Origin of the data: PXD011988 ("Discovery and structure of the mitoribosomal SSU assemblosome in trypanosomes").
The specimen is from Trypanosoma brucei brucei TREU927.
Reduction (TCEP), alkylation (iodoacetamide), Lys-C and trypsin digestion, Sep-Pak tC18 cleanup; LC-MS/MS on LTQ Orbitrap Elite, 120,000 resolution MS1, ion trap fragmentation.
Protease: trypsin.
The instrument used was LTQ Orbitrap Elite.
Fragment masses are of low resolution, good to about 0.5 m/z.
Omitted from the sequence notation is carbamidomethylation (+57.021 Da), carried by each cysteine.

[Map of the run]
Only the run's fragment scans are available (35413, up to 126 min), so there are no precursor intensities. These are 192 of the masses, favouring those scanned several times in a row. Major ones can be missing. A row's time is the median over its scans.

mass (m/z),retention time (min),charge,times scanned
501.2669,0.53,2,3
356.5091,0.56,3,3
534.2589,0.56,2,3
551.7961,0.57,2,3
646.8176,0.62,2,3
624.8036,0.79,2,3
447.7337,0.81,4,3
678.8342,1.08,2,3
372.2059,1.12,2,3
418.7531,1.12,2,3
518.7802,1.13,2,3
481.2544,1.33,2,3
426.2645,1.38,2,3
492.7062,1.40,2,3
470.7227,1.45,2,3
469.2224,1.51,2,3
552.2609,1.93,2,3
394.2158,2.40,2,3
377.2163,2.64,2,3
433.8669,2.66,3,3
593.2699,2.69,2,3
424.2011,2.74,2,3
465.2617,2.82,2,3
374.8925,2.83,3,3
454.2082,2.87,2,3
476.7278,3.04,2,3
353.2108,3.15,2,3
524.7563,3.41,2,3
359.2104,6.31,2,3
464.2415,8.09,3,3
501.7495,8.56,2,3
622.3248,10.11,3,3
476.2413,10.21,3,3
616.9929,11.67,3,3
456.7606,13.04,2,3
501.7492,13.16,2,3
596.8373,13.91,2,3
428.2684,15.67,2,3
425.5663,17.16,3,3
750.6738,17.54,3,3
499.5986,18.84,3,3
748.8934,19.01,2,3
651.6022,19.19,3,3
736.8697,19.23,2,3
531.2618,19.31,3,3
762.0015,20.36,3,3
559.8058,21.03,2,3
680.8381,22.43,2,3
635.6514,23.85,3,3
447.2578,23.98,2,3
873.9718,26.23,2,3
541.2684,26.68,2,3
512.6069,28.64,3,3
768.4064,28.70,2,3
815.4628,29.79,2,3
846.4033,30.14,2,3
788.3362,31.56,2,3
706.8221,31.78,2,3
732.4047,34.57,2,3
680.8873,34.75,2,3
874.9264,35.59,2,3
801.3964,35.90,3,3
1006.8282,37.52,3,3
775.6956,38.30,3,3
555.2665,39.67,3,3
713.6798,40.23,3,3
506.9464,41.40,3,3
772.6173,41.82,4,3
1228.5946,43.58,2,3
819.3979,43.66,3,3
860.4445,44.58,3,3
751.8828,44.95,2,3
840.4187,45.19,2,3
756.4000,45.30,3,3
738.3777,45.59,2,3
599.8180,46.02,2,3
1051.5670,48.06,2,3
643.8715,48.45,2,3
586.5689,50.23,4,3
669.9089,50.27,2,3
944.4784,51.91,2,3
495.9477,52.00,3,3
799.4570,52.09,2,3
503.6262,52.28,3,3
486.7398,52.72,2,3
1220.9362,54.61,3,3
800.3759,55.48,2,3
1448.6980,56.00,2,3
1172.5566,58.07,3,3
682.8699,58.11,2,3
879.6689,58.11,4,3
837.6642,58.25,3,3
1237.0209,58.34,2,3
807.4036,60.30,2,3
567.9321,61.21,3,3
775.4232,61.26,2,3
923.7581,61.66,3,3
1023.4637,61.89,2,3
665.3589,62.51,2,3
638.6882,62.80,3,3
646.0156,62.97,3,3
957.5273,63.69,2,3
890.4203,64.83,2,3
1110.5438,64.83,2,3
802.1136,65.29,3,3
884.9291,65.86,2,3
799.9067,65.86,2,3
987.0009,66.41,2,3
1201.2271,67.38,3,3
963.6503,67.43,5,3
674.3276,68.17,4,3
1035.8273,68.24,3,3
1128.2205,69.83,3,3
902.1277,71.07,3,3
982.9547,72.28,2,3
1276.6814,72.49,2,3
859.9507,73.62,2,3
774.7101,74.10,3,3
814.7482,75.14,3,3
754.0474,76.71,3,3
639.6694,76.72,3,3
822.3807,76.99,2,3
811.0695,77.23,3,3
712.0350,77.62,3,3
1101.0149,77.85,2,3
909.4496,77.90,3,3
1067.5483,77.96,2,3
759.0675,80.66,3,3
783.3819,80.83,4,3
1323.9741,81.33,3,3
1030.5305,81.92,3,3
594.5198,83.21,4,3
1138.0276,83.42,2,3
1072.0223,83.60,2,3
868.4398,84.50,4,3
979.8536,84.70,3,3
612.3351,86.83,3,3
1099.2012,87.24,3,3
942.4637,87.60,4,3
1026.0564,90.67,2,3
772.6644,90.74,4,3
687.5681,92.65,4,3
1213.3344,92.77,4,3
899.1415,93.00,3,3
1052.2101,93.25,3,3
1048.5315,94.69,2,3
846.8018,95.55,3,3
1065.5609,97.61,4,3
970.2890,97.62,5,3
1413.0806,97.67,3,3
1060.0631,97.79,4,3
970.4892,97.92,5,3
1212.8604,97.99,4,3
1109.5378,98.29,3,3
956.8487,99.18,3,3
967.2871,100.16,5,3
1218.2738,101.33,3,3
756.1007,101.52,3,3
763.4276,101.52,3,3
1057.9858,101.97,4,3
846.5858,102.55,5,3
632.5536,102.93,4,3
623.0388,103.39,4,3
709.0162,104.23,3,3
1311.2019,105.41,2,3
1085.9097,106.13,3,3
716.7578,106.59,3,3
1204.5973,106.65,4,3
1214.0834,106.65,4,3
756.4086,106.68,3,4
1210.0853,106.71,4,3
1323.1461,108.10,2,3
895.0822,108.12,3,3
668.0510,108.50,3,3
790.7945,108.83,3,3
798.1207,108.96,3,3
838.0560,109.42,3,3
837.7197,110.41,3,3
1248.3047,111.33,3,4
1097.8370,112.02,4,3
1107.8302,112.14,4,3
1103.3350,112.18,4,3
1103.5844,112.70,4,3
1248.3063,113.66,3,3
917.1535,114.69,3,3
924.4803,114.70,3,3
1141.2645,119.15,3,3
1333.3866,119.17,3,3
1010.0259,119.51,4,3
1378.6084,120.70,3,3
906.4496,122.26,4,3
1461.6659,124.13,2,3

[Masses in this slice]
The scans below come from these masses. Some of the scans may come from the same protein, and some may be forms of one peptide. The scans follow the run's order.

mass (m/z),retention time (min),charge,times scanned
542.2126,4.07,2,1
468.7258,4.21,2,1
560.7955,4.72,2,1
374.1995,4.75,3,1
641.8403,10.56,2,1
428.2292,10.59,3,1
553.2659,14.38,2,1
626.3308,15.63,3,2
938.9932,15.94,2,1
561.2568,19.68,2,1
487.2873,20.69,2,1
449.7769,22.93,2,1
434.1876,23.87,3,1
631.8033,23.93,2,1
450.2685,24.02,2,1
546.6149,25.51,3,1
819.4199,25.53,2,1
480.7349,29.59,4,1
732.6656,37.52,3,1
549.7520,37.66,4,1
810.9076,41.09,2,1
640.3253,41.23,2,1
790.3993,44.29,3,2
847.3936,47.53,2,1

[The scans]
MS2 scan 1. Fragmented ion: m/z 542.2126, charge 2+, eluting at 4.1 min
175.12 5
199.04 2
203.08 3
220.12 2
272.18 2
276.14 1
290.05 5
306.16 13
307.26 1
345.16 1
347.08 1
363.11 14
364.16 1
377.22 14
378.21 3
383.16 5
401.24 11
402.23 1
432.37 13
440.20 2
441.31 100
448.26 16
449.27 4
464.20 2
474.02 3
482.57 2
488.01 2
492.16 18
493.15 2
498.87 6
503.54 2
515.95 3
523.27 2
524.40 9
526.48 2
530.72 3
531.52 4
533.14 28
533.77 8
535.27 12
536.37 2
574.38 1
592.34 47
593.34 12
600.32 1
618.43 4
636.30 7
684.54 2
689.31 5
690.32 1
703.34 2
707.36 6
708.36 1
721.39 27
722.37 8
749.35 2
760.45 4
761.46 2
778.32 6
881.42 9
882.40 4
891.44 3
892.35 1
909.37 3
Peptide matches:
- SDCEGSAAMR (high, 99%)
Source protein: Uncharacterized protein (Tb10.26.1000, Q389N4)
Interpreted peaks: 441.31 y_8^2 | 592.34 y_6 | 533.14 p-18^2 | 721.39 y_7 | 492.16 b_4 | 448.26 y_4 | 377.22 y_3 | 363.11 b_3 | 306.16 y_2 | 432.37 y_8-18^2 | 593.34 y_6 isotope | 535.27 y_5 | 881.42 y_8 | 722.37 y_7 isotope | 636.30 b_6 | 778.32 b_8 | 498.87 y_9^2 | 707.36 b_7 | 689.31 b_7-18 | 882.40 y_8 isotope | 449.27 y_4 isotope | 909.37 b_9 | 378.21 y_3 isotope | 891.44 b_9-18 | 203.08 b_2 | 464.20 a_4 | 493.15 b_4 isotope | 536.37 y_5 isotope | 708.36 b_7 isotope | 364.16 b_3 isotope | 690.32 b_7-18 isotope | 892.35 b_9-18 isotope

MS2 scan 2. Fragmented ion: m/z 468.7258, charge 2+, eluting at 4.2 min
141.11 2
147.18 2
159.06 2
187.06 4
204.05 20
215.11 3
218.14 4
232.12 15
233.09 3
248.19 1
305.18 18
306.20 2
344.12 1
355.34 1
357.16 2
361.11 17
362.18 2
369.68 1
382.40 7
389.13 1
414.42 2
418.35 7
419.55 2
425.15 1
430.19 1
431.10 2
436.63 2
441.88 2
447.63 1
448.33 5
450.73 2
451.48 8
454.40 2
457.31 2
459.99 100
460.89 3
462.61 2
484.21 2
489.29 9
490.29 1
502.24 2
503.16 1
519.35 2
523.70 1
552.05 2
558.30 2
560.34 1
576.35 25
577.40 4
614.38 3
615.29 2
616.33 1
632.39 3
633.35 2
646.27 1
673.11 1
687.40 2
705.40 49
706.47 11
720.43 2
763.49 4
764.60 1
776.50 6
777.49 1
Peptide matches:
- CAESAISAK (high, 99%)
Source protein: Uncharacterized protein (Tb10.26.1000, Q389N4)
Interpreted peaks: 459.99 p-18^2 | 705.40 y_7 | 576.35 y_6 | 204.05 a_2 | 305.18 y_3 | 361.11 b_3 | 232.12 b_2 | 706.47 y_7 isotope | 489.29 y_5 | 418.35 y_4 | 776.50 y_8 | 577.40 y_6 isotope | 218.14 y_2 | 632.39 b_6 | 215.11 b_2-17 | 614.38 b_6-18 | 419.55 y_4 isotope | 362.18 b_3 isotope | 490.29 y_5 isotope | 777.49 y_8 isotope

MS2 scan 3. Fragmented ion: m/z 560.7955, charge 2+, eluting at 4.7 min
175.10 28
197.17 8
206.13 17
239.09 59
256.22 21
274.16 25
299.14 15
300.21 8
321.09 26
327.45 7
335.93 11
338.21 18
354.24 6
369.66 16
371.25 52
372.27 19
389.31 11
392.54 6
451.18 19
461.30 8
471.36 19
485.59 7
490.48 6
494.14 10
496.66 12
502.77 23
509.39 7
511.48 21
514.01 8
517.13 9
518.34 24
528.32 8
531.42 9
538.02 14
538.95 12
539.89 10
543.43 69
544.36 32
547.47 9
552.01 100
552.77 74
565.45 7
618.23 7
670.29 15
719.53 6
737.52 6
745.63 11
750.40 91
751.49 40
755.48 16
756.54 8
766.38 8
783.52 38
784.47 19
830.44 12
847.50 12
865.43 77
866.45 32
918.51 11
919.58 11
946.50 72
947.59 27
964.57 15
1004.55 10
Peptide matches:
- VRDGQNLYR (high, 99%)
Source protein: Uncharacterized protein (Tb10.26.1000, Q389N4)
Interpreted peaks: 552.01 p-18^2 | 750.40 y_6 | 865.43 y_7 | 946.50 b_8 | 239.09 b_2-17 | 371.25 b_3 | 751.49 y_6 isotope | 783.52 b_7 | 866.45 y_7 isotope | 175.10 y_1 | 947.59 b_8 isotope | 256.22 b_2 | 511.48 y_8^2 | 784.47 b_7 isotope | 451.18 y_3 | 338.21 y_2 | 755.48 a_7 | 670.29 b_6 | 918.51 a_8 | 1004.55 y_8-17 | 766.38 b_7-17 | 528.32 a_5 | 565.45 y_4 | 354.24 b_3-17

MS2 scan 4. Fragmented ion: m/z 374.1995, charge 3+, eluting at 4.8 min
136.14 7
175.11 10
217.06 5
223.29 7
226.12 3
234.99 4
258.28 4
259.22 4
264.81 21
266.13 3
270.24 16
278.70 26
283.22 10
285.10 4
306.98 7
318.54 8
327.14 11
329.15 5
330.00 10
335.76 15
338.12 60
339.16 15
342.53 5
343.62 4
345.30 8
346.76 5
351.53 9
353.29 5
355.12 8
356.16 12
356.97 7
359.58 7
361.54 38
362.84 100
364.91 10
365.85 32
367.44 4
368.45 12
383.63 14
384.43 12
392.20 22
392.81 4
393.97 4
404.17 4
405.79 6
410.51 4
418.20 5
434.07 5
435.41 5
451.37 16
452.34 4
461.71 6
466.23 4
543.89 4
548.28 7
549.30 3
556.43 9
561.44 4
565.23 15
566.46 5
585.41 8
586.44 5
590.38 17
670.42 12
The same neutral mass as scan 3, in a different charge state and at about the same time. The peaks in common include that scan's b_6, y_1, y_2, y_3 and y_4.
Peptide matches:
- VRDGQNLYR (high, 98%)
Source protein: Uncharacterized protein (Tb10.26.1000, Q389N4)
Interpreted peaks: 338.12 y_2 | 278.70 b_5^2 | 392.20 b_7^2 | 451.37 y_3 | 335.76 b_6^2 | 565.23 y_4 | 670.42 b_6 | 368.45 p-18^3 | 175.11 y_1 | 283.22 y_4^2 | 556.43 b_5 | 136.14 imm. Y | 452.34 y_3 isotope

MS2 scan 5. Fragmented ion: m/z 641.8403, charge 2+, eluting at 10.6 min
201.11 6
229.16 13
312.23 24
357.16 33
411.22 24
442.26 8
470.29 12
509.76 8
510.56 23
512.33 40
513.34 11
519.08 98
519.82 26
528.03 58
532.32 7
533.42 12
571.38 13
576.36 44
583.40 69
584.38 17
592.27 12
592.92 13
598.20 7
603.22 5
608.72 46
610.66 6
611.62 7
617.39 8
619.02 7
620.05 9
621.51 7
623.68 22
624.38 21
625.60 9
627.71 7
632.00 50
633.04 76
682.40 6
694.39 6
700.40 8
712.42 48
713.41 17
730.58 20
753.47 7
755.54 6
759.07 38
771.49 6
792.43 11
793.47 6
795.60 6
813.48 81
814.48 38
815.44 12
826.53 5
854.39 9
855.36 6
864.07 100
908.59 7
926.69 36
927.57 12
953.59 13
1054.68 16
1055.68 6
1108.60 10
Peptide matches:
- VEQLTEATVHR (high, 99%)
Source protein: Uncharacterized protein (Tb10.26.1000, Q389N4)
Interpreted peaks: 813.48 y_7 | 633.04 p-18^2 | 583.40 y_5 | 528.03 y_9^2 | 712.42 y_6 | 512.33 y_4 | 814.48 y_7 isotope | 926.69 y_8 | 357.16 b_3 | 411.22 y_3 | 312.23 y_2 | 713.41 y_6 isotope | 584.38 y_5 isotope | 1054.68 y_9 | 571.38 b_5 | 229.16 b_2 | 953.59 b_9-18 | 927.57 y_8 isotope | 592.27 y_10^2 | 470.29 b_4 | 513.34 y_4 isotope | 1108.60 b_10 | 854.39 b_8-18 | 700.40 b_6 | 442.26 a_4 | 753.47 b_7-18 | 908.59 y_8-18 | 682.40 b_6-18 | 201.11 a_2 | 795.60 y_7-18 | 694.39 y_6-18 | 771.49 b_7 | 1055.68 y_9 isotope

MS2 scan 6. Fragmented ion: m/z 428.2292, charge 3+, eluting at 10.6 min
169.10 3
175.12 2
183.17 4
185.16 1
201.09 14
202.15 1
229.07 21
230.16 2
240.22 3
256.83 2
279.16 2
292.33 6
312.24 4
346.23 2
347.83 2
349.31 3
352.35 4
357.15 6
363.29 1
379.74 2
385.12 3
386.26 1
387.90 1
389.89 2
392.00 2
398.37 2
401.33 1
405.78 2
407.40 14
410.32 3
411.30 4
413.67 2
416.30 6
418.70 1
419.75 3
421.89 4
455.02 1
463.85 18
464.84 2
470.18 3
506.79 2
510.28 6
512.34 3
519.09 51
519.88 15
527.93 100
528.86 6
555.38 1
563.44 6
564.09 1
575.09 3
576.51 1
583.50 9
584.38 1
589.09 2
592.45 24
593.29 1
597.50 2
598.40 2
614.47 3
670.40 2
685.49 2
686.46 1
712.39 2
Same neutral mass as scan 5, at another charge and at about the same time. Recurring here: scan 5's b_2, b_3, y_2, y_3, y_4, y_9^2 and y_10^2.
Peptide matches:
- VEQLTEATVHR (high, 99%)
Source protein: Uncharacterized protein (Tb10.26.1000, Q389N4)
Interpreted peaks: 527.93 y_9^2 | 519.09 y_9-18^2 | 592.45 y_10^2 | 229.07 b_2 | 463.85 y_8^2 | 201.09 a_2 | 407.40 y_7^2 | 583.50 y_5 or y_10-18^2 | 357.15 b_3 | 292.33 y_5^2 | 312.24 y_2 | 411.30 y_3 | 512.34 y_4 | 175.12 y_1

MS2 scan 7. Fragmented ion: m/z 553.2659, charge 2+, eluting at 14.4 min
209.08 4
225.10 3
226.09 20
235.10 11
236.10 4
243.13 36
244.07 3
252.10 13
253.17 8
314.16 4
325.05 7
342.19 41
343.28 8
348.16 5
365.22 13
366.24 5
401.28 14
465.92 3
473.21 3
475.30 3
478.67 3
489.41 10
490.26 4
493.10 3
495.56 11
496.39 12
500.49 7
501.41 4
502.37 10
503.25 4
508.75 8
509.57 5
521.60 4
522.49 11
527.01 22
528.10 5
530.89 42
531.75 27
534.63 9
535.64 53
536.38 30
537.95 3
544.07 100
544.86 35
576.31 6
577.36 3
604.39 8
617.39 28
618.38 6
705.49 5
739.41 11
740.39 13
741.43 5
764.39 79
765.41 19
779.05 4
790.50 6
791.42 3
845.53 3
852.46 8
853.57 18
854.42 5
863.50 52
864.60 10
Peptide matches:
- NQVFDTPER (high, 99%)
Source protein: Uncharacterized protein (Tb10.26.1000, Q389N4)
Interpreted peaks: 544.07 p-18^2 | 764.39 y_6 | 863.50 y_7 | 342.19 b_3 | 243.13 b_2 | 617.39 y_5 | 226.09 b_2-17 | 765.41 y_6 isotope | 401.28 y_3 | 496.39 y_8^2 | 864.60 y_7 isotope | 502.37 y_4 | 489.41 b_4 | 604.39 b_5 | 618.38 y_5 isotope | 576.31 a_5 | 705.49 b_6 | 503.25 y_4 isotope | 490.26 b_4 isotope | 314.16 a_3 | 845.53 y_7-18 | 225.10 b_2-18

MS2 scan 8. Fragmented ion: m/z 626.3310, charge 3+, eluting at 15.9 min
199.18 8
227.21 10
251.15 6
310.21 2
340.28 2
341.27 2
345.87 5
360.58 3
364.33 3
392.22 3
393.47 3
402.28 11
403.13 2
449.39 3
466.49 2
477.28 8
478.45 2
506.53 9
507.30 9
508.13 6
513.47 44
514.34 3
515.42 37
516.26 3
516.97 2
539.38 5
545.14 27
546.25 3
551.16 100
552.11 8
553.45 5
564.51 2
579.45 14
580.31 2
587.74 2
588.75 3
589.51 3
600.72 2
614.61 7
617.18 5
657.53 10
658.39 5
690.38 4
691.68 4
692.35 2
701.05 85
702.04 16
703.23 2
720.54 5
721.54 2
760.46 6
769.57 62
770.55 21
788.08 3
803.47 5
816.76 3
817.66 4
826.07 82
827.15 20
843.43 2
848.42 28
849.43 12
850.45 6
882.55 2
Peptide matches:
- LILHSRPPN(deam)GSCAGLQR (fairly high, 90%)
Source protein: Uncharacterized protein (Tb10.26.1000, Q389N4)
Interpreted peaks: 551.16 y_15^3 | 701.05 y_13^2 | 826.07 y_15^2 | 769.57 y_14^2 | 513.47 y_14^3 | 515.42 b_9^2 | 848.42 y_8 | 545.14 y_15-18^3 | 579.45 y_11^2 | 849.43 y_8 isotope | 227.21 b_2 | 657.53 y_12^2 | 506.53 b_9-18^2 | 477.28 b_4 | 199.18 a_2 | 720.54 b_6 | 788.08 b_15^2 | 721.54 b_6 isotope | 564.51 b_5 | 478.45 b_4 isotope | 340.28 b_3

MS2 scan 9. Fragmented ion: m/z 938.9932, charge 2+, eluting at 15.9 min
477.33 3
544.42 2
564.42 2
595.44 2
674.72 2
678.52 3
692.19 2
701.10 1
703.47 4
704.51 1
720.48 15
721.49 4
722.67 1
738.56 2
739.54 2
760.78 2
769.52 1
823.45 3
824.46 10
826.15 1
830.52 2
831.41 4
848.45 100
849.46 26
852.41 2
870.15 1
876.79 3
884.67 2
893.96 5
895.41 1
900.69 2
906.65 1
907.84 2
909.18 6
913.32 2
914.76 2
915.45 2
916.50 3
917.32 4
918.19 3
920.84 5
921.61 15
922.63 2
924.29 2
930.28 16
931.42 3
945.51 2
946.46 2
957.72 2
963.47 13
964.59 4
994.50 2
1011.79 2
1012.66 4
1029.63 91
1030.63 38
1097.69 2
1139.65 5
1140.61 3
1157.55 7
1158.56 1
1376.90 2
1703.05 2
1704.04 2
The same neutral mass as scan 8, in a different charge state and at about the same time. The peaks in common include that scan's b_4, b_5, b_6 and y_8.
Peptide matches:
- LILHSRPPN(deam)GSCAGLQR (high, 99%)
Source protein: Uncharacterized protein (Tb10.26.1000, Q389N4)
Interpreted peaks: 848.45 y_8 | 1029.63 b_9 | 1030.63 b_9 isotope | 849.46 y_8 isotope | 930.28 p-18^2 | 720.48 b_6 | 963.47 y_9 | 1157.55 y_11 | 1139.65 y_11-18 | 964.59 y_9 isotope | 721.49 b_6 isotope | 831.41 y_8-17 | 1012.66 b_9-17 | 703.47 b_6-17 | 477.33 b_4 | 1703.05 b_16 | 830.52 y_8-18 | 1704.04 b_16 isotope | 564.42 b_5 | 1158.56 y_11 isotope

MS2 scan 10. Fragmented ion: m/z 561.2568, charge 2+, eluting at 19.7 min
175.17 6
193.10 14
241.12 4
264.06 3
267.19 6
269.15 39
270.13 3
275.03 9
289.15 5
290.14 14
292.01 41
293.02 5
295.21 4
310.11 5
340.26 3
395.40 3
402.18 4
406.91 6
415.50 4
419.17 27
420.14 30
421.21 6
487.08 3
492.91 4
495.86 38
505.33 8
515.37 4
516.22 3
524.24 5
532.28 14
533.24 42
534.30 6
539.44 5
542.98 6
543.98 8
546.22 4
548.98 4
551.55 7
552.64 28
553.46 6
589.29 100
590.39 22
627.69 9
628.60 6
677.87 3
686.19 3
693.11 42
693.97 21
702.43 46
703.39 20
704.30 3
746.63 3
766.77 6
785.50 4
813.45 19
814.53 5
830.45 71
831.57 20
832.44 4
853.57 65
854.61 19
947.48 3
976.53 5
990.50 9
Peptide matches:
- MCQLGLEDR (high, 99%)
Source protein: Uncharacterized protein (Tb10.26.1000, Q389N4)
Interpreted peaks: 589.29 y_5 | 830.45 y_7 | 702.43 y_6 | 533.24 b_4 | 292.01 b_2 | 495.86 y_8^2 | 420.14 b_3 | 419.17 y_3 | 590.39 y_5 isotope | 831.57 y_7 isotope | 813.45 y_7-17 | 532.28 y_4 | 290.14 y_2 | 990.50 y_8 | 275.03 b_2-17 | 534.30 b_4 isotope | 175.17 y_1 | 421.21 b_3 isotope | 814.53 y_7-17 isotope | 295.21 y_5^2 | 264.06 a_2 | 947.48 b_8

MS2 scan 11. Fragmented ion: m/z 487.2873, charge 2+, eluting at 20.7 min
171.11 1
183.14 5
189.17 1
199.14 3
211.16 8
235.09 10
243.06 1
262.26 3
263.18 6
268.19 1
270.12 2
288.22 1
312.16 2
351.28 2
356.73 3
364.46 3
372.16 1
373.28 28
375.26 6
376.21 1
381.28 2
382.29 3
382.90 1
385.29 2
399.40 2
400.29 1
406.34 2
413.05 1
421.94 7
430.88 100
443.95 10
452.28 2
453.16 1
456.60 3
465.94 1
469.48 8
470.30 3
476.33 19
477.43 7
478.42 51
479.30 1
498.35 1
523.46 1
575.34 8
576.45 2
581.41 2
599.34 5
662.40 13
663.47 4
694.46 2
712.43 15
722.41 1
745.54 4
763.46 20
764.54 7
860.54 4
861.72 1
Peptide matches:
- LPTSVTLSR (high, 99%)
Source protein: Uncharacterized protein (Tb10.26.1000, Q389N4)
Interpreted peaks: 430.88 y_8^2 | 478.42 p-18^2 | 373.28 y_7-18^2 | 763.46 y_7 | 476.33 y_4 | 712.43 b_7 | 662.40 y_6 | 211.16 b_2 | 575.34 y_5 | 764.54 y_7 isotope | 477.43 y_4 isotope | 375.26 y_3 | 599.34 b_6 | 183.14 a_2 | 663.47 y_6 isotope | 860.54 y_8 | 745.54 y_7-18 | 262.26 y_2 | 312.16 b_3 | 576.45 y_5 isotope | 376.21 y_3 isotope | 861.72 y_8 isotope

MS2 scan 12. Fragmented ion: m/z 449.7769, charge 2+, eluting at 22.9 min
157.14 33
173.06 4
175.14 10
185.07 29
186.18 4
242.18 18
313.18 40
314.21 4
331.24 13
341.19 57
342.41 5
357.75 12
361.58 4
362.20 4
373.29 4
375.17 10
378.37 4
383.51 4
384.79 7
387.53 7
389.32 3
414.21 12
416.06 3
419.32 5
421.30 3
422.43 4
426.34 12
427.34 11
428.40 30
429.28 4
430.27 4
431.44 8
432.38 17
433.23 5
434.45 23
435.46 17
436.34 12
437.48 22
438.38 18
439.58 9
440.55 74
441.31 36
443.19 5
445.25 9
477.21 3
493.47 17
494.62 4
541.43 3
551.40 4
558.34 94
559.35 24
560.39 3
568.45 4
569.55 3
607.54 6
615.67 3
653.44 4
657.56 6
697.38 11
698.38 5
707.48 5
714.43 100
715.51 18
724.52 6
Peptide matches:
- ALGVLNGVR (high, 99%)
Source protein: Uncharacterized protein (Tb10.26.1000, Q389N4)
Interpreted peaks: 714.43 y_7 | 558.34 y_5 | 440.55 p-18^2 | 341.19 b_4 | 313.18 y_3-18 | 157.14 a_2 or y_1-18 | 185.07 b_2 | 559.35 y_5 isotope | 242.18 b_3 | 715.51 y_7 isotope | 331.24 y_3 | 357.75 y_7^2 | 414.21 y_8^2 | 426.34 a_5 | 697.38 y_7-17 | 175.14 y_1 | 445.25 y_4 | 724.52 b_8 | 698.38 y_7-17 isotope | 707.48 b_8-17 | 551.40 b_6-17 | 568.45 b_6

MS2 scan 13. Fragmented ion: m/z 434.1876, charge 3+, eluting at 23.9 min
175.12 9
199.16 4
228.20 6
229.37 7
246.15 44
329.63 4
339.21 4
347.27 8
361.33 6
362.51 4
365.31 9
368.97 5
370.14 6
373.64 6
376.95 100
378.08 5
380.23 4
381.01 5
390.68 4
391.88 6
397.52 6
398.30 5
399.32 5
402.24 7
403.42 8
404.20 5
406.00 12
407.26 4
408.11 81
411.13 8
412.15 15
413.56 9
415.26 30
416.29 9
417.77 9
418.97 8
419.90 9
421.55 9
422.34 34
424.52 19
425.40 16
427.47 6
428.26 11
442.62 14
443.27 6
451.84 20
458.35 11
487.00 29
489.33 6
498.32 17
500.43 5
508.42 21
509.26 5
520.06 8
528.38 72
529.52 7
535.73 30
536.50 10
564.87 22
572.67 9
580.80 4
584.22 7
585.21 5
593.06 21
Peptide matches:
- GDLLYENPDAR + a calcium ion in place of two protons (+37.947 Da) (site open) (fairly high, 90%)
Source protein: Uncharacterized protein (Tb10.26.1000, Q389N4)
Interpreted peaks: 528.38 b_9^2 | 246.15 y_2 | 422.34 b_7^2 | 564.87 y_9^2 | 508.42 y_8^2 | 451.84 y_7^2 | 428.26 p-18^3 | 458.35 y_4 | 175.12 y_1 | 365.31 b_6^2

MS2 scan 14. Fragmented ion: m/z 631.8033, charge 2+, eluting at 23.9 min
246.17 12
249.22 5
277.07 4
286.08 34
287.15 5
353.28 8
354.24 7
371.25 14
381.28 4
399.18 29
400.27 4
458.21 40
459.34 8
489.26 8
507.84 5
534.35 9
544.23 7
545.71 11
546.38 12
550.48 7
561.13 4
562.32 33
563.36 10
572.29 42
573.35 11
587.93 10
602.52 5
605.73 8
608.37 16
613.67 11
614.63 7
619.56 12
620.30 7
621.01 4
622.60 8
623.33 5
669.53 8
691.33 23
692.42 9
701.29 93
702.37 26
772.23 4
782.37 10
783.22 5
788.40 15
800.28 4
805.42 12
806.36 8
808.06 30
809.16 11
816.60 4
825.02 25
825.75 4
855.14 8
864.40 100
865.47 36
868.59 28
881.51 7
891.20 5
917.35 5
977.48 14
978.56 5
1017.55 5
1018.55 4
Compared with scan 13, the neutral mass is about 37.95 Da lighter. Recurring here: that scan's y_2 and y_4. Moved by the same mass, divided by the ion's charge: scan 13's y_8^2 to 489.26, y_9^2 to 545.71.
Peptide matches:
- GDLLYENPDAR (high, 99%)
Source protein: Uncharacterized protein (Tb10.26.1000, Q389N4)
Interpreted peaks: 864.40 y_7 | 701.29 y_6 | 572.29 y_5 | 458.21 y_4 | 865.47 y_7 isotope | 286.08 b_3 | 562.32 b_5 | 399.18 b_4 | 702.37 y_6 isotope | 691.33 b_6 | 788.40 b_7-17 | 977.48 y_8 | 371.25 a_4 | 805.42 b_7 | 246.17 y_2 | 545.71 y_9^2 | 573.35 y_5 isotope | 563.36 b_5 isotope | 534.35 a_5 | 692.42 b_6 isotope | 459.34 y_4 isotope | 806.36 b_7 isotope | 489.26 y_8^2 | 544.23 b_5-18 | 1017.55 b_9 | 978.56 y_8 isotope | 381.28 b_4-18 | 1018.55 b_9 isotope | 400.27 b_4 isotope

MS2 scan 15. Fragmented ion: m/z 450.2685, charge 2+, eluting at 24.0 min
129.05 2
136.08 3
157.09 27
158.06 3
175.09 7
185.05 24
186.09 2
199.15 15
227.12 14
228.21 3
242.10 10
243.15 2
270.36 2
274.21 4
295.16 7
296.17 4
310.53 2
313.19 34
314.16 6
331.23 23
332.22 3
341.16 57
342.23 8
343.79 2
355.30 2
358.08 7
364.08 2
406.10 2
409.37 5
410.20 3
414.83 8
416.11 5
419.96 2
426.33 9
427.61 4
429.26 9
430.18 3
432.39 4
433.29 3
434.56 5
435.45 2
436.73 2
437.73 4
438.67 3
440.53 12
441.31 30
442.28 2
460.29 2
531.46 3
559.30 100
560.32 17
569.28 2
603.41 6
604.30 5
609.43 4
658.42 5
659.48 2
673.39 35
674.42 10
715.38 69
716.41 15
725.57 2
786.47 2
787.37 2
Against scan 12, the neutral mass is about 0.98 Da heavier. Recurring here: scan 12's b_2, b_3, b_4, y_1 and y_3.
Peptide matches:
- ALGVLN(deam)GVR (high, 98%)
Source protein: Uncharacterized protein (Tb10.26.1000, Q389N4)
Interpreted peaks: 559.30 y_5 | 715.38 y_7 | 341.16 b_4 | 313.19 y_3-18 | 441.31 p-18^2 | 157.09 a_2 or y_1-18 | 185.05 b_2 | 331.23 y_3 | 560.32 y_5 isotope | 716.41 y_7 isotope | 242.10 b_3 | 429.26 y_4-17 | 414.83 y_8^2 | 175.09 y_1 | 658.42 y_6 | 274.21 y_2 | 430.18 y_4-17 isotope | 659.48 y_6 isotope | 569.28 b_6

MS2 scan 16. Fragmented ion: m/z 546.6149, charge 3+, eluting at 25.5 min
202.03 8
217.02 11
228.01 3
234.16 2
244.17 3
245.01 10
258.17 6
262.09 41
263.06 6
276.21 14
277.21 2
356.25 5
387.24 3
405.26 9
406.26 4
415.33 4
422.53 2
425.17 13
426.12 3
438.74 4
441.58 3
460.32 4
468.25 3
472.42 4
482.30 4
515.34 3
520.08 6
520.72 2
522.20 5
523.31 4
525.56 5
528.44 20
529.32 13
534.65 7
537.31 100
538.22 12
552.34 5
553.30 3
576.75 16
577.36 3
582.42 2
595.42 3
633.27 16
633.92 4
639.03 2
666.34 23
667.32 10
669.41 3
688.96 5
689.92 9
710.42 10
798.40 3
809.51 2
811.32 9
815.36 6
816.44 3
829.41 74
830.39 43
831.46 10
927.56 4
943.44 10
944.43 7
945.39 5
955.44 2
Peptide matches:
- QMIINNDVDITHPK (high, 99%)
Source protein: Uncharacterized protein (Tb03.27C5.274, Q57ZM4)
Interpreted peaks: 829.41 b_7 | 830.39 b_7 isotope | 633.27 y_11^2 | 576.75 y_10^2 | 710.42 y_6 | 811.32 b_7-18 | 405.26 y_7^2 | 689.92 y_12^2 | 482.30 y_4 | 595.42 y_5 | 468.25 b_4-18 | 244.17 y_2 | 809.51 y_7

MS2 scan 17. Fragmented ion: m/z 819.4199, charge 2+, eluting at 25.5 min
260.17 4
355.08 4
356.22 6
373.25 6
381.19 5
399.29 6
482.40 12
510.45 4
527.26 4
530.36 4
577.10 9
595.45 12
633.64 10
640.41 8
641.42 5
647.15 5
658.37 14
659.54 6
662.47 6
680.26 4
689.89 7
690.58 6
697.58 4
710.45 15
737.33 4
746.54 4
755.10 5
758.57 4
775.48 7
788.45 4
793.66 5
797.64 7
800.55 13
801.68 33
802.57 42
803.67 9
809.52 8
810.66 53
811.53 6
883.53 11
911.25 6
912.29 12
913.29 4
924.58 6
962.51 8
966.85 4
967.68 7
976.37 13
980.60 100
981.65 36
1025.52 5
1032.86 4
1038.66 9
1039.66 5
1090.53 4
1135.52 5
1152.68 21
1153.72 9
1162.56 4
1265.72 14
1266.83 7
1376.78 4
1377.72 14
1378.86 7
Same neutral mass as scan 16, at another charge and at about the same time. The peaks in common include scan 16's y_4, y_5, y_6, y_7, y_10^2 and y_11^2.
Peptide matches:
- QMIINNDVDITHPK (high, 99%)
Source protein: Uncharacterized protein (Tb03.27C5.274, Q57ZM4)
Interpreted peaks: 810.66 p-18^2 | 1152.68 y_10 | 710.45 y_6 | 1377.72 b_12-17 | 1265.72 y_11 | 482.40 y_4 | 595.45 y_5 | 633.64 y_11^2 | 1153.72 y_10 isotope | 1038.66 y_9 | 577.10 y_10^2 | 809.52 y_7 | 1266.83 y_11 isotope | 924.58 y_8 | 373.25 b_3 | 356.22 b_3-17 | 1135.52 y_10-17 | 381.19 y_3 | 1025.52 b_9-18 | 1039.66 y_9 isotope | 260.17 b_2 | 1376.78 b_12-18

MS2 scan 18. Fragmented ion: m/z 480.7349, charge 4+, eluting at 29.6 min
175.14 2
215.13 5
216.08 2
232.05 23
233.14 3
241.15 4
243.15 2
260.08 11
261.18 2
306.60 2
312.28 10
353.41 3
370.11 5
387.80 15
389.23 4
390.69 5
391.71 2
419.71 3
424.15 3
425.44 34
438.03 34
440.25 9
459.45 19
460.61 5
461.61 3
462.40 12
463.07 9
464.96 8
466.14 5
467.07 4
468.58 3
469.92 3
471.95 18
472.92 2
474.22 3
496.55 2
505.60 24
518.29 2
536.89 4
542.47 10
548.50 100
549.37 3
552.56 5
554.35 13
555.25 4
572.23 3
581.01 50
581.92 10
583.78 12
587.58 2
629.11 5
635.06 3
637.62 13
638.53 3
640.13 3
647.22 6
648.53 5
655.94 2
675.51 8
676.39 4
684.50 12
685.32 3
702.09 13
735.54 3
Peptide matches:
- CVEEELGWHGVALQHR (high, 99%)
Source protein: Uncharacterized protein (Tb10.26.1000, Q389N4)
Interpreted peaks: 581.01 y_10^2 | 425.44 y_11^3 | 232.05 a_2 | 459.45 y_8^2 | 387.80 y_10^3 | 637.62 y_11^2 | 554.35 y_14^3 | 702.09 y_12^2 | 684.50 b_12^2 | 260.08 b_2 | 312.28 y_2 | 440.25 y_3 | 647.22 b_5 | 389.23 b_3 | 518.29 b_4 | 175.14 y_1

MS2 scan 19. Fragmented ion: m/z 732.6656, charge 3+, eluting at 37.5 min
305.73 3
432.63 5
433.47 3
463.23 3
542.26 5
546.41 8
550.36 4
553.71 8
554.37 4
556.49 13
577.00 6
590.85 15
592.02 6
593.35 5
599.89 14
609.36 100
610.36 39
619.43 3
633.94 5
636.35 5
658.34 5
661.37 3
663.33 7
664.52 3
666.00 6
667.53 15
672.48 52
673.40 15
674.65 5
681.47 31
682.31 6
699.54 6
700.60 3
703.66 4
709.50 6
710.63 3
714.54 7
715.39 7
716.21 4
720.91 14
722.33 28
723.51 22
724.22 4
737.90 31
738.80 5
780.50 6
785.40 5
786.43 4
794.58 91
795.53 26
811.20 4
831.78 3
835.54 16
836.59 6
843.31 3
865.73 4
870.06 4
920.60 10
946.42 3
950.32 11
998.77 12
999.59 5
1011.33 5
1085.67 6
Peptide matches:
- HCHDTCNWSYLIPSLHR (high, 99%)
Source protein: Uncharacterized protein (Tb10.26.1000, Q389N4)
Interpreted peaks: 609.36 y_5 | 794.58 b_12^2 | 672.48 b_10-18^2 | 610.36 y_5 isotope | 681.47 b_10^2 | 737.90 b_11^2 | 722.33 y_6 | 835.54 y_7 | 590.85 b_9-18^2 | 599.89 b_9^2 | 556.49 b_8^2 | 998.77 y_8 | 950.32 y_15^2 | 836.59 y_7 isotope | 1085.67 y_9 | 999.59 y_8 isotope | 636.35 y_10^2 | 811.20 b_6

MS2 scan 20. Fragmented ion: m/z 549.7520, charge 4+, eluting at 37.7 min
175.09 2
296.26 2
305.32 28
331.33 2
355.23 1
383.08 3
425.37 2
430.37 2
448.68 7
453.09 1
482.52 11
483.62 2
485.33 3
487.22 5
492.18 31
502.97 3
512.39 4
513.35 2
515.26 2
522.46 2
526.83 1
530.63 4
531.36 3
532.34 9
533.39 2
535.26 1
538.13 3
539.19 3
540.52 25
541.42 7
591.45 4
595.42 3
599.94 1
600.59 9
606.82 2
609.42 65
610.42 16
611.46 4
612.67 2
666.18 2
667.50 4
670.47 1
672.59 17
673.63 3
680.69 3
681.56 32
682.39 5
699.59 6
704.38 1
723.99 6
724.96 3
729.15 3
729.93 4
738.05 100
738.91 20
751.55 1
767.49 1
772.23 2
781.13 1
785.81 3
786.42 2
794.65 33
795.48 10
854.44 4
The same neutral mass as scan 19, in a different charge state and at about the same time. Recurring here: scan 19's b_10^2, b_11^2, b_12^2 and y_5.
Peptide matches:
- HCHDTCNWSYLIPSLHR (fairly high, 90%)
Source protein: Uncharacterized protein (Tb10.26.1000, Q389N4)
Interpreted peaks: 738.05 b_11^2 | 609.42 y_5 | 794.65 b_12^2 | 681.56 b_10^2 | 492.18 b_11^3 | 305.32 y_5^2 | 672.59 b_10-18^2 or b_10-17^2 | 610.42 y_5 isotope | 532.34 b_4-18 | 512.39 y_4 | 425.37 y_3 | 175.09 y_1 | 533.39 b_4-18 isotope | 513.35 y_4 isotope

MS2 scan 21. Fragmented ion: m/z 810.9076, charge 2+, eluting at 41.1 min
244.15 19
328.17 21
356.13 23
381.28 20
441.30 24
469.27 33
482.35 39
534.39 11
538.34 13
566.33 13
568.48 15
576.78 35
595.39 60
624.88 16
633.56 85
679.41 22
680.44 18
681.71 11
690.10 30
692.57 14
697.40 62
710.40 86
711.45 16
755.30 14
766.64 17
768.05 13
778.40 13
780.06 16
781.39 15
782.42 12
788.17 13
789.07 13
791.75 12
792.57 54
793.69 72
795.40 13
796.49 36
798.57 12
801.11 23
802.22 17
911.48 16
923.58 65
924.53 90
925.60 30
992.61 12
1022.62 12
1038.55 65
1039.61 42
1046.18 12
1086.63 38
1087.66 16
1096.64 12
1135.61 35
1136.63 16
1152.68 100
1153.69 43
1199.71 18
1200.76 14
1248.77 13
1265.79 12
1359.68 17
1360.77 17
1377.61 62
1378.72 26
Compared with scan 16, this peptide measures about 17.02 Da lighter. Recurring here: scan 16's y_2, y_4, y_5, y_6, y_10^2, y_11^2 and y_12^2.
Peptide matches:
- (pyro)-QMIINNDVDITHPK (high, 99%)
Source protein: Uncharacterized protein (Tb03.27C5.274, Q57ZM4)
Interpreted peaks: 1152.68 y_10 | 924.53 y_8 | 710.40 y_6 | 633.56 y_11^2 | 1038.55 y_9 | 697.40 b_6 | 1377.61 b_12 | 595.39 y_5 | 1153.69 y_10 isotope | 1039.61 y_9 isotope | 482.35 y_4 | 576.78 y_10^2 | 469.27 b_4 | 925.60 y_8 isotope | 690.10 y_12^2 | 1378.72 y_12 | 441.30 a_4 | 356.13 b_3 | 679.41 b_6-18 | 328.17 a_3 | 381.28 y_3 | 244.15 y_2 | 1360.77 y_12-18 | 1359.68 b_12-18 | 711.45 y_6 isotope | 911.48 b_8 | 566.33 b_5-17 | 795.40 b_7-17 | 1265.79 y_11

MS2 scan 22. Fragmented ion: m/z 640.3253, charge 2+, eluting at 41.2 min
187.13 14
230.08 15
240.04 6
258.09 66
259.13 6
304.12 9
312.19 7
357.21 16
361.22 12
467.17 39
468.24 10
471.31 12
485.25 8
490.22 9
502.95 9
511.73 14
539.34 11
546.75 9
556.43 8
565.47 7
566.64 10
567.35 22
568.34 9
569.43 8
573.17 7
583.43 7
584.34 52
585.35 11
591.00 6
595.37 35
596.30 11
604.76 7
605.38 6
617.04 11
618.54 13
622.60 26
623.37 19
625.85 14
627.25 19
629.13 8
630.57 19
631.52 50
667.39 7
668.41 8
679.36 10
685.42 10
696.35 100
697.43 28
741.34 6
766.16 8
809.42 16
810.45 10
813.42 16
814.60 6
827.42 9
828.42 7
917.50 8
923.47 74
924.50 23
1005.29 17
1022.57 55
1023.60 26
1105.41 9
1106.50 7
Peptide matches:
- AWVNLTQYER (high, 99%)
Source protein: Uncharacterized protein (Tb10.26.1000, Q389N4)
Interpreted peaks: 696.35 y_5 | 923.47 y_7 | 258.09 b_2 | 1022.57 y_8 | 584.34 b_5 | 631.52 p-18^2 | 467.17 y_3 | 595.37 y_4 | 697.43 y_5 isotope | 1023.60 y_8 isotope | 924.50 y_7 isotope | 567.35 b_5-17 | 809.42 y_6 | 813.42 b_7 | 357.21 b_3 | 230.08 a_2 | 511.73 y_8^2 | 471.31 b_4 | 596.30 y_4 isotope | 585.35 b_5 isotope | 679.36 y_5-17 | 810.45 y_6 isotope | 685.42 b_6 | 468.24 y_3 isotope | 304.12 y_2 | 568.34 b_5-17 isotope | 1105.41 b_9 | 668.41 b_6-17 | 604.76 y_9^2 | 1106.50 b_9 isotope | 667.39 b_6-18 | 814.60 b_7 isotope | 240.04 b_2-18

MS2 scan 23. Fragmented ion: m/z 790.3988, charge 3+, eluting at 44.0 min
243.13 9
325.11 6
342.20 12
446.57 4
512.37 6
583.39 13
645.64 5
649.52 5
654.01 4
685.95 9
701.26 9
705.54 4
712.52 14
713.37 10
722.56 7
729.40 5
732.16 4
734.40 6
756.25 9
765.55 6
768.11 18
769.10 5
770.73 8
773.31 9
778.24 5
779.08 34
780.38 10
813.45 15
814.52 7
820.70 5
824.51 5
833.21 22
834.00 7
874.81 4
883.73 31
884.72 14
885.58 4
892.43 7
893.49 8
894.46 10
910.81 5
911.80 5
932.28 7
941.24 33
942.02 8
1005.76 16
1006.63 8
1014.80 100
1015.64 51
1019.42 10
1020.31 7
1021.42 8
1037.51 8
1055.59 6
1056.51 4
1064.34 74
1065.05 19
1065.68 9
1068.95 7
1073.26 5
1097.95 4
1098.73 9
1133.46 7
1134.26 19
Compared with scan 5, the neutral mass is about 1086.51 Da heavier. Recurring here: that scan's y_4, y_5, y_6 and y_7.
Peptide matches:
- NQVFDTPERVEQLTEATVHR (high, 99%)
Source protein: Uncharacterized protein (Tb10.26.1000, Q389N4)
Interpreted peaks: 1014.80 y_17^2 | 1064.34 y_18^2 | 779.08 b_13^2 | 941.24 y_16^2 | 883.73 y_15^2 | 833.21 y_14^2 | 1005.76 y_17-18^2 | 813.45 y_7 | 712.52 y_6 | 583.39 y_5 | 342.20 b_3 | 243.13 b_2 | 722.56 b_12^2 | 814.52 y_7 isotope | 512.37 y_4 | 325.11 b_3-17 | 705.54 b_6

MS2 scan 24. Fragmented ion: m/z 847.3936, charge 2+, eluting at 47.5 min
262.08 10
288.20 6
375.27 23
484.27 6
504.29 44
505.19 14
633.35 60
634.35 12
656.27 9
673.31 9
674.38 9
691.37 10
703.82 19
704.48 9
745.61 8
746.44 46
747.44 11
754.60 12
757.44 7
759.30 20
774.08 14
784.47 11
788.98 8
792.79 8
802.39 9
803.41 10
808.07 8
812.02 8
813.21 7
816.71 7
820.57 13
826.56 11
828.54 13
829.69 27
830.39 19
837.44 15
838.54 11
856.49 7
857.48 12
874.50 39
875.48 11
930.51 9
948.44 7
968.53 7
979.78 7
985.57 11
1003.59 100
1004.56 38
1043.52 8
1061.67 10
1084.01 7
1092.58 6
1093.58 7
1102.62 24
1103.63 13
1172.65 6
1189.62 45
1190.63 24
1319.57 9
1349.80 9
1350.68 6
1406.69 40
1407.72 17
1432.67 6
Peptide matches:
- WTGCSVEQLEELSR (high, 99%)
Source protein: Uncharacterized protein (Tb03.27C5.274, Q57ZM4)
Interpreted peaks: 1003.59 y_8 | 633.35 y_5 | 746.44 y_6 | 1189.62 y_10 | 504.29 y_4 | 1406.69 y_12 | 874.50 y_7 | 1004.56 y_8 isotope | 1102.62 y_9 | 375.27 y_3 | 703.82 y_12^2 | 1407.72 y_12 isotope | 505.19 b_4 | 1103.63 y_9 isotope | 754.60 y_13^2 | 857.48 y_7-17 | 634.35 y_5 isotope | 747.44 y_6 isotope | 985.57 y_8-18 | 875.48 y_7 isotope | 691.37 b_6 | 262.08 y_2 | 1319.57 b_11 | 802.39 b_7-18 | 1349.80 y_11 | 673.31 b_6-18 | 1043.52 b_9-18 | 745.61 y_13-18^2 | 948.44 b_8 | 856.49 y_7-18 | 1350.68 y_11 isotope | 1432.67 b_12 | 288.20 b_2

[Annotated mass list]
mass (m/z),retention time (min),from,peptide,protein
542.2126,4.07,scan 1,SDCEGSAAMR,Uncharacterized protein (Q389N4)
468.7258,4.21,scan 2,CAESAISAK,Uncharacterized protein (Q389N4)
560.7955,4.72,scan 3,VRDGQNLYR,Uncharacterized protein (Q389N4)
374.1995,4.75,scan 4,VRDGQNLYR,Uncharacterized protein (Q389N4)
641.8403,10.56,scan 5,VEQLTEATVHR,Uncharacterized protein (Q389N4)
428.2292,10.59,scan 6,VEQLTEATVHR,Uncharacterized protein (Q389N4)
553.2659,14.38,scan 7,NQVFDTPER,Uncharacterized protein (Q389N4)
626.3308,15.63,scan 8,LILHSRPPN(deam)GSCAGLQR,Uncharacterized protein (Q389N4)
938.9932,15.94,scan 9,LILHSRPPN(deam)GSCAGLQR,Uncharacterized protein (Q389N4)
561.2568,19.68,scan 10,MCQLGLEDR,Uncharacterized protein (Q389N4)
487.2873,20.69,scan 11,LPTSVTLSR,Uncharacterized protein (Q389N4)
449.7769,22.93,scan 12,ALGVLNGVR,Uncharacterized protein (Q389N4)
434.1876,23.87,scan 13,GDLLYENPDAR with a calcium ion in place of two protons (+37.947 Da) (unlocalised),Uncharacterized protein (Q389N4)
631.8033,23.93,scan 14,GDLLYENPDAR,Uncharacterized protein (Q389N4)
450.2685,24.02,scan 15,ALGVLN(deam)GVR,Uncharacterized protein (Q389N4)
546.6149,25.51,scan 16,QMIINNDVDITHPK,Tb03.27C5.274
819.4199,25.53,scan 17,QMIINNDVDITHPK,Tb03.27C5.274
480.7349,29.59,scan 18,CVEEELGWHGVALQHR,Uncharacterized protein (Q389N4)
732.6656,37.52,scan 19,HCHDTCNWSYLIPSLHR,Uncharacterized protein (Q389N4)
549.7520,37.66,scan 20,HCHDTCNWSYLIPSLHR,Uncharacterized protein (Q389N4)
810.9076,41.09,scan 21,(pyro)-QMIINNDVDITHPK,Tb03.27C5.274
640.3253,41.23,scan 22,AWVNLTQYER,Uncharacterized protein (Q389N4)
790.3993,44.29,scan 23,NQVFDTPERVEQLTEATVHR,Uncharacterized protein (Q389N4)
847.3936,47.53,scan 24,WTGCSVEQLEELSR,Tb03.27C5.274

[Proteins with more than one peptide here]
- Scans 1, 2, 3, 4, 5, 6, 7, 8, 9, 10, 11, 12, 13, 14, 15, 18, 19, 20, 22 and 23: 14 peptides of Uncharacterized protein (Tb10.26.1000, Q389N4). These scans cover residues 36-46, 52-60, 78-120, 125-133, 136-145, 148-156, 192-200, 235-254, 268-277 and 292-307 of its 312 residues.
- Scans 16, 17, 21 and 24: 2 peptides of Uncharacterized protein (Tb03.27C5.274, Q57ZM4). These scans cover residues 75-102 of its 104 residues.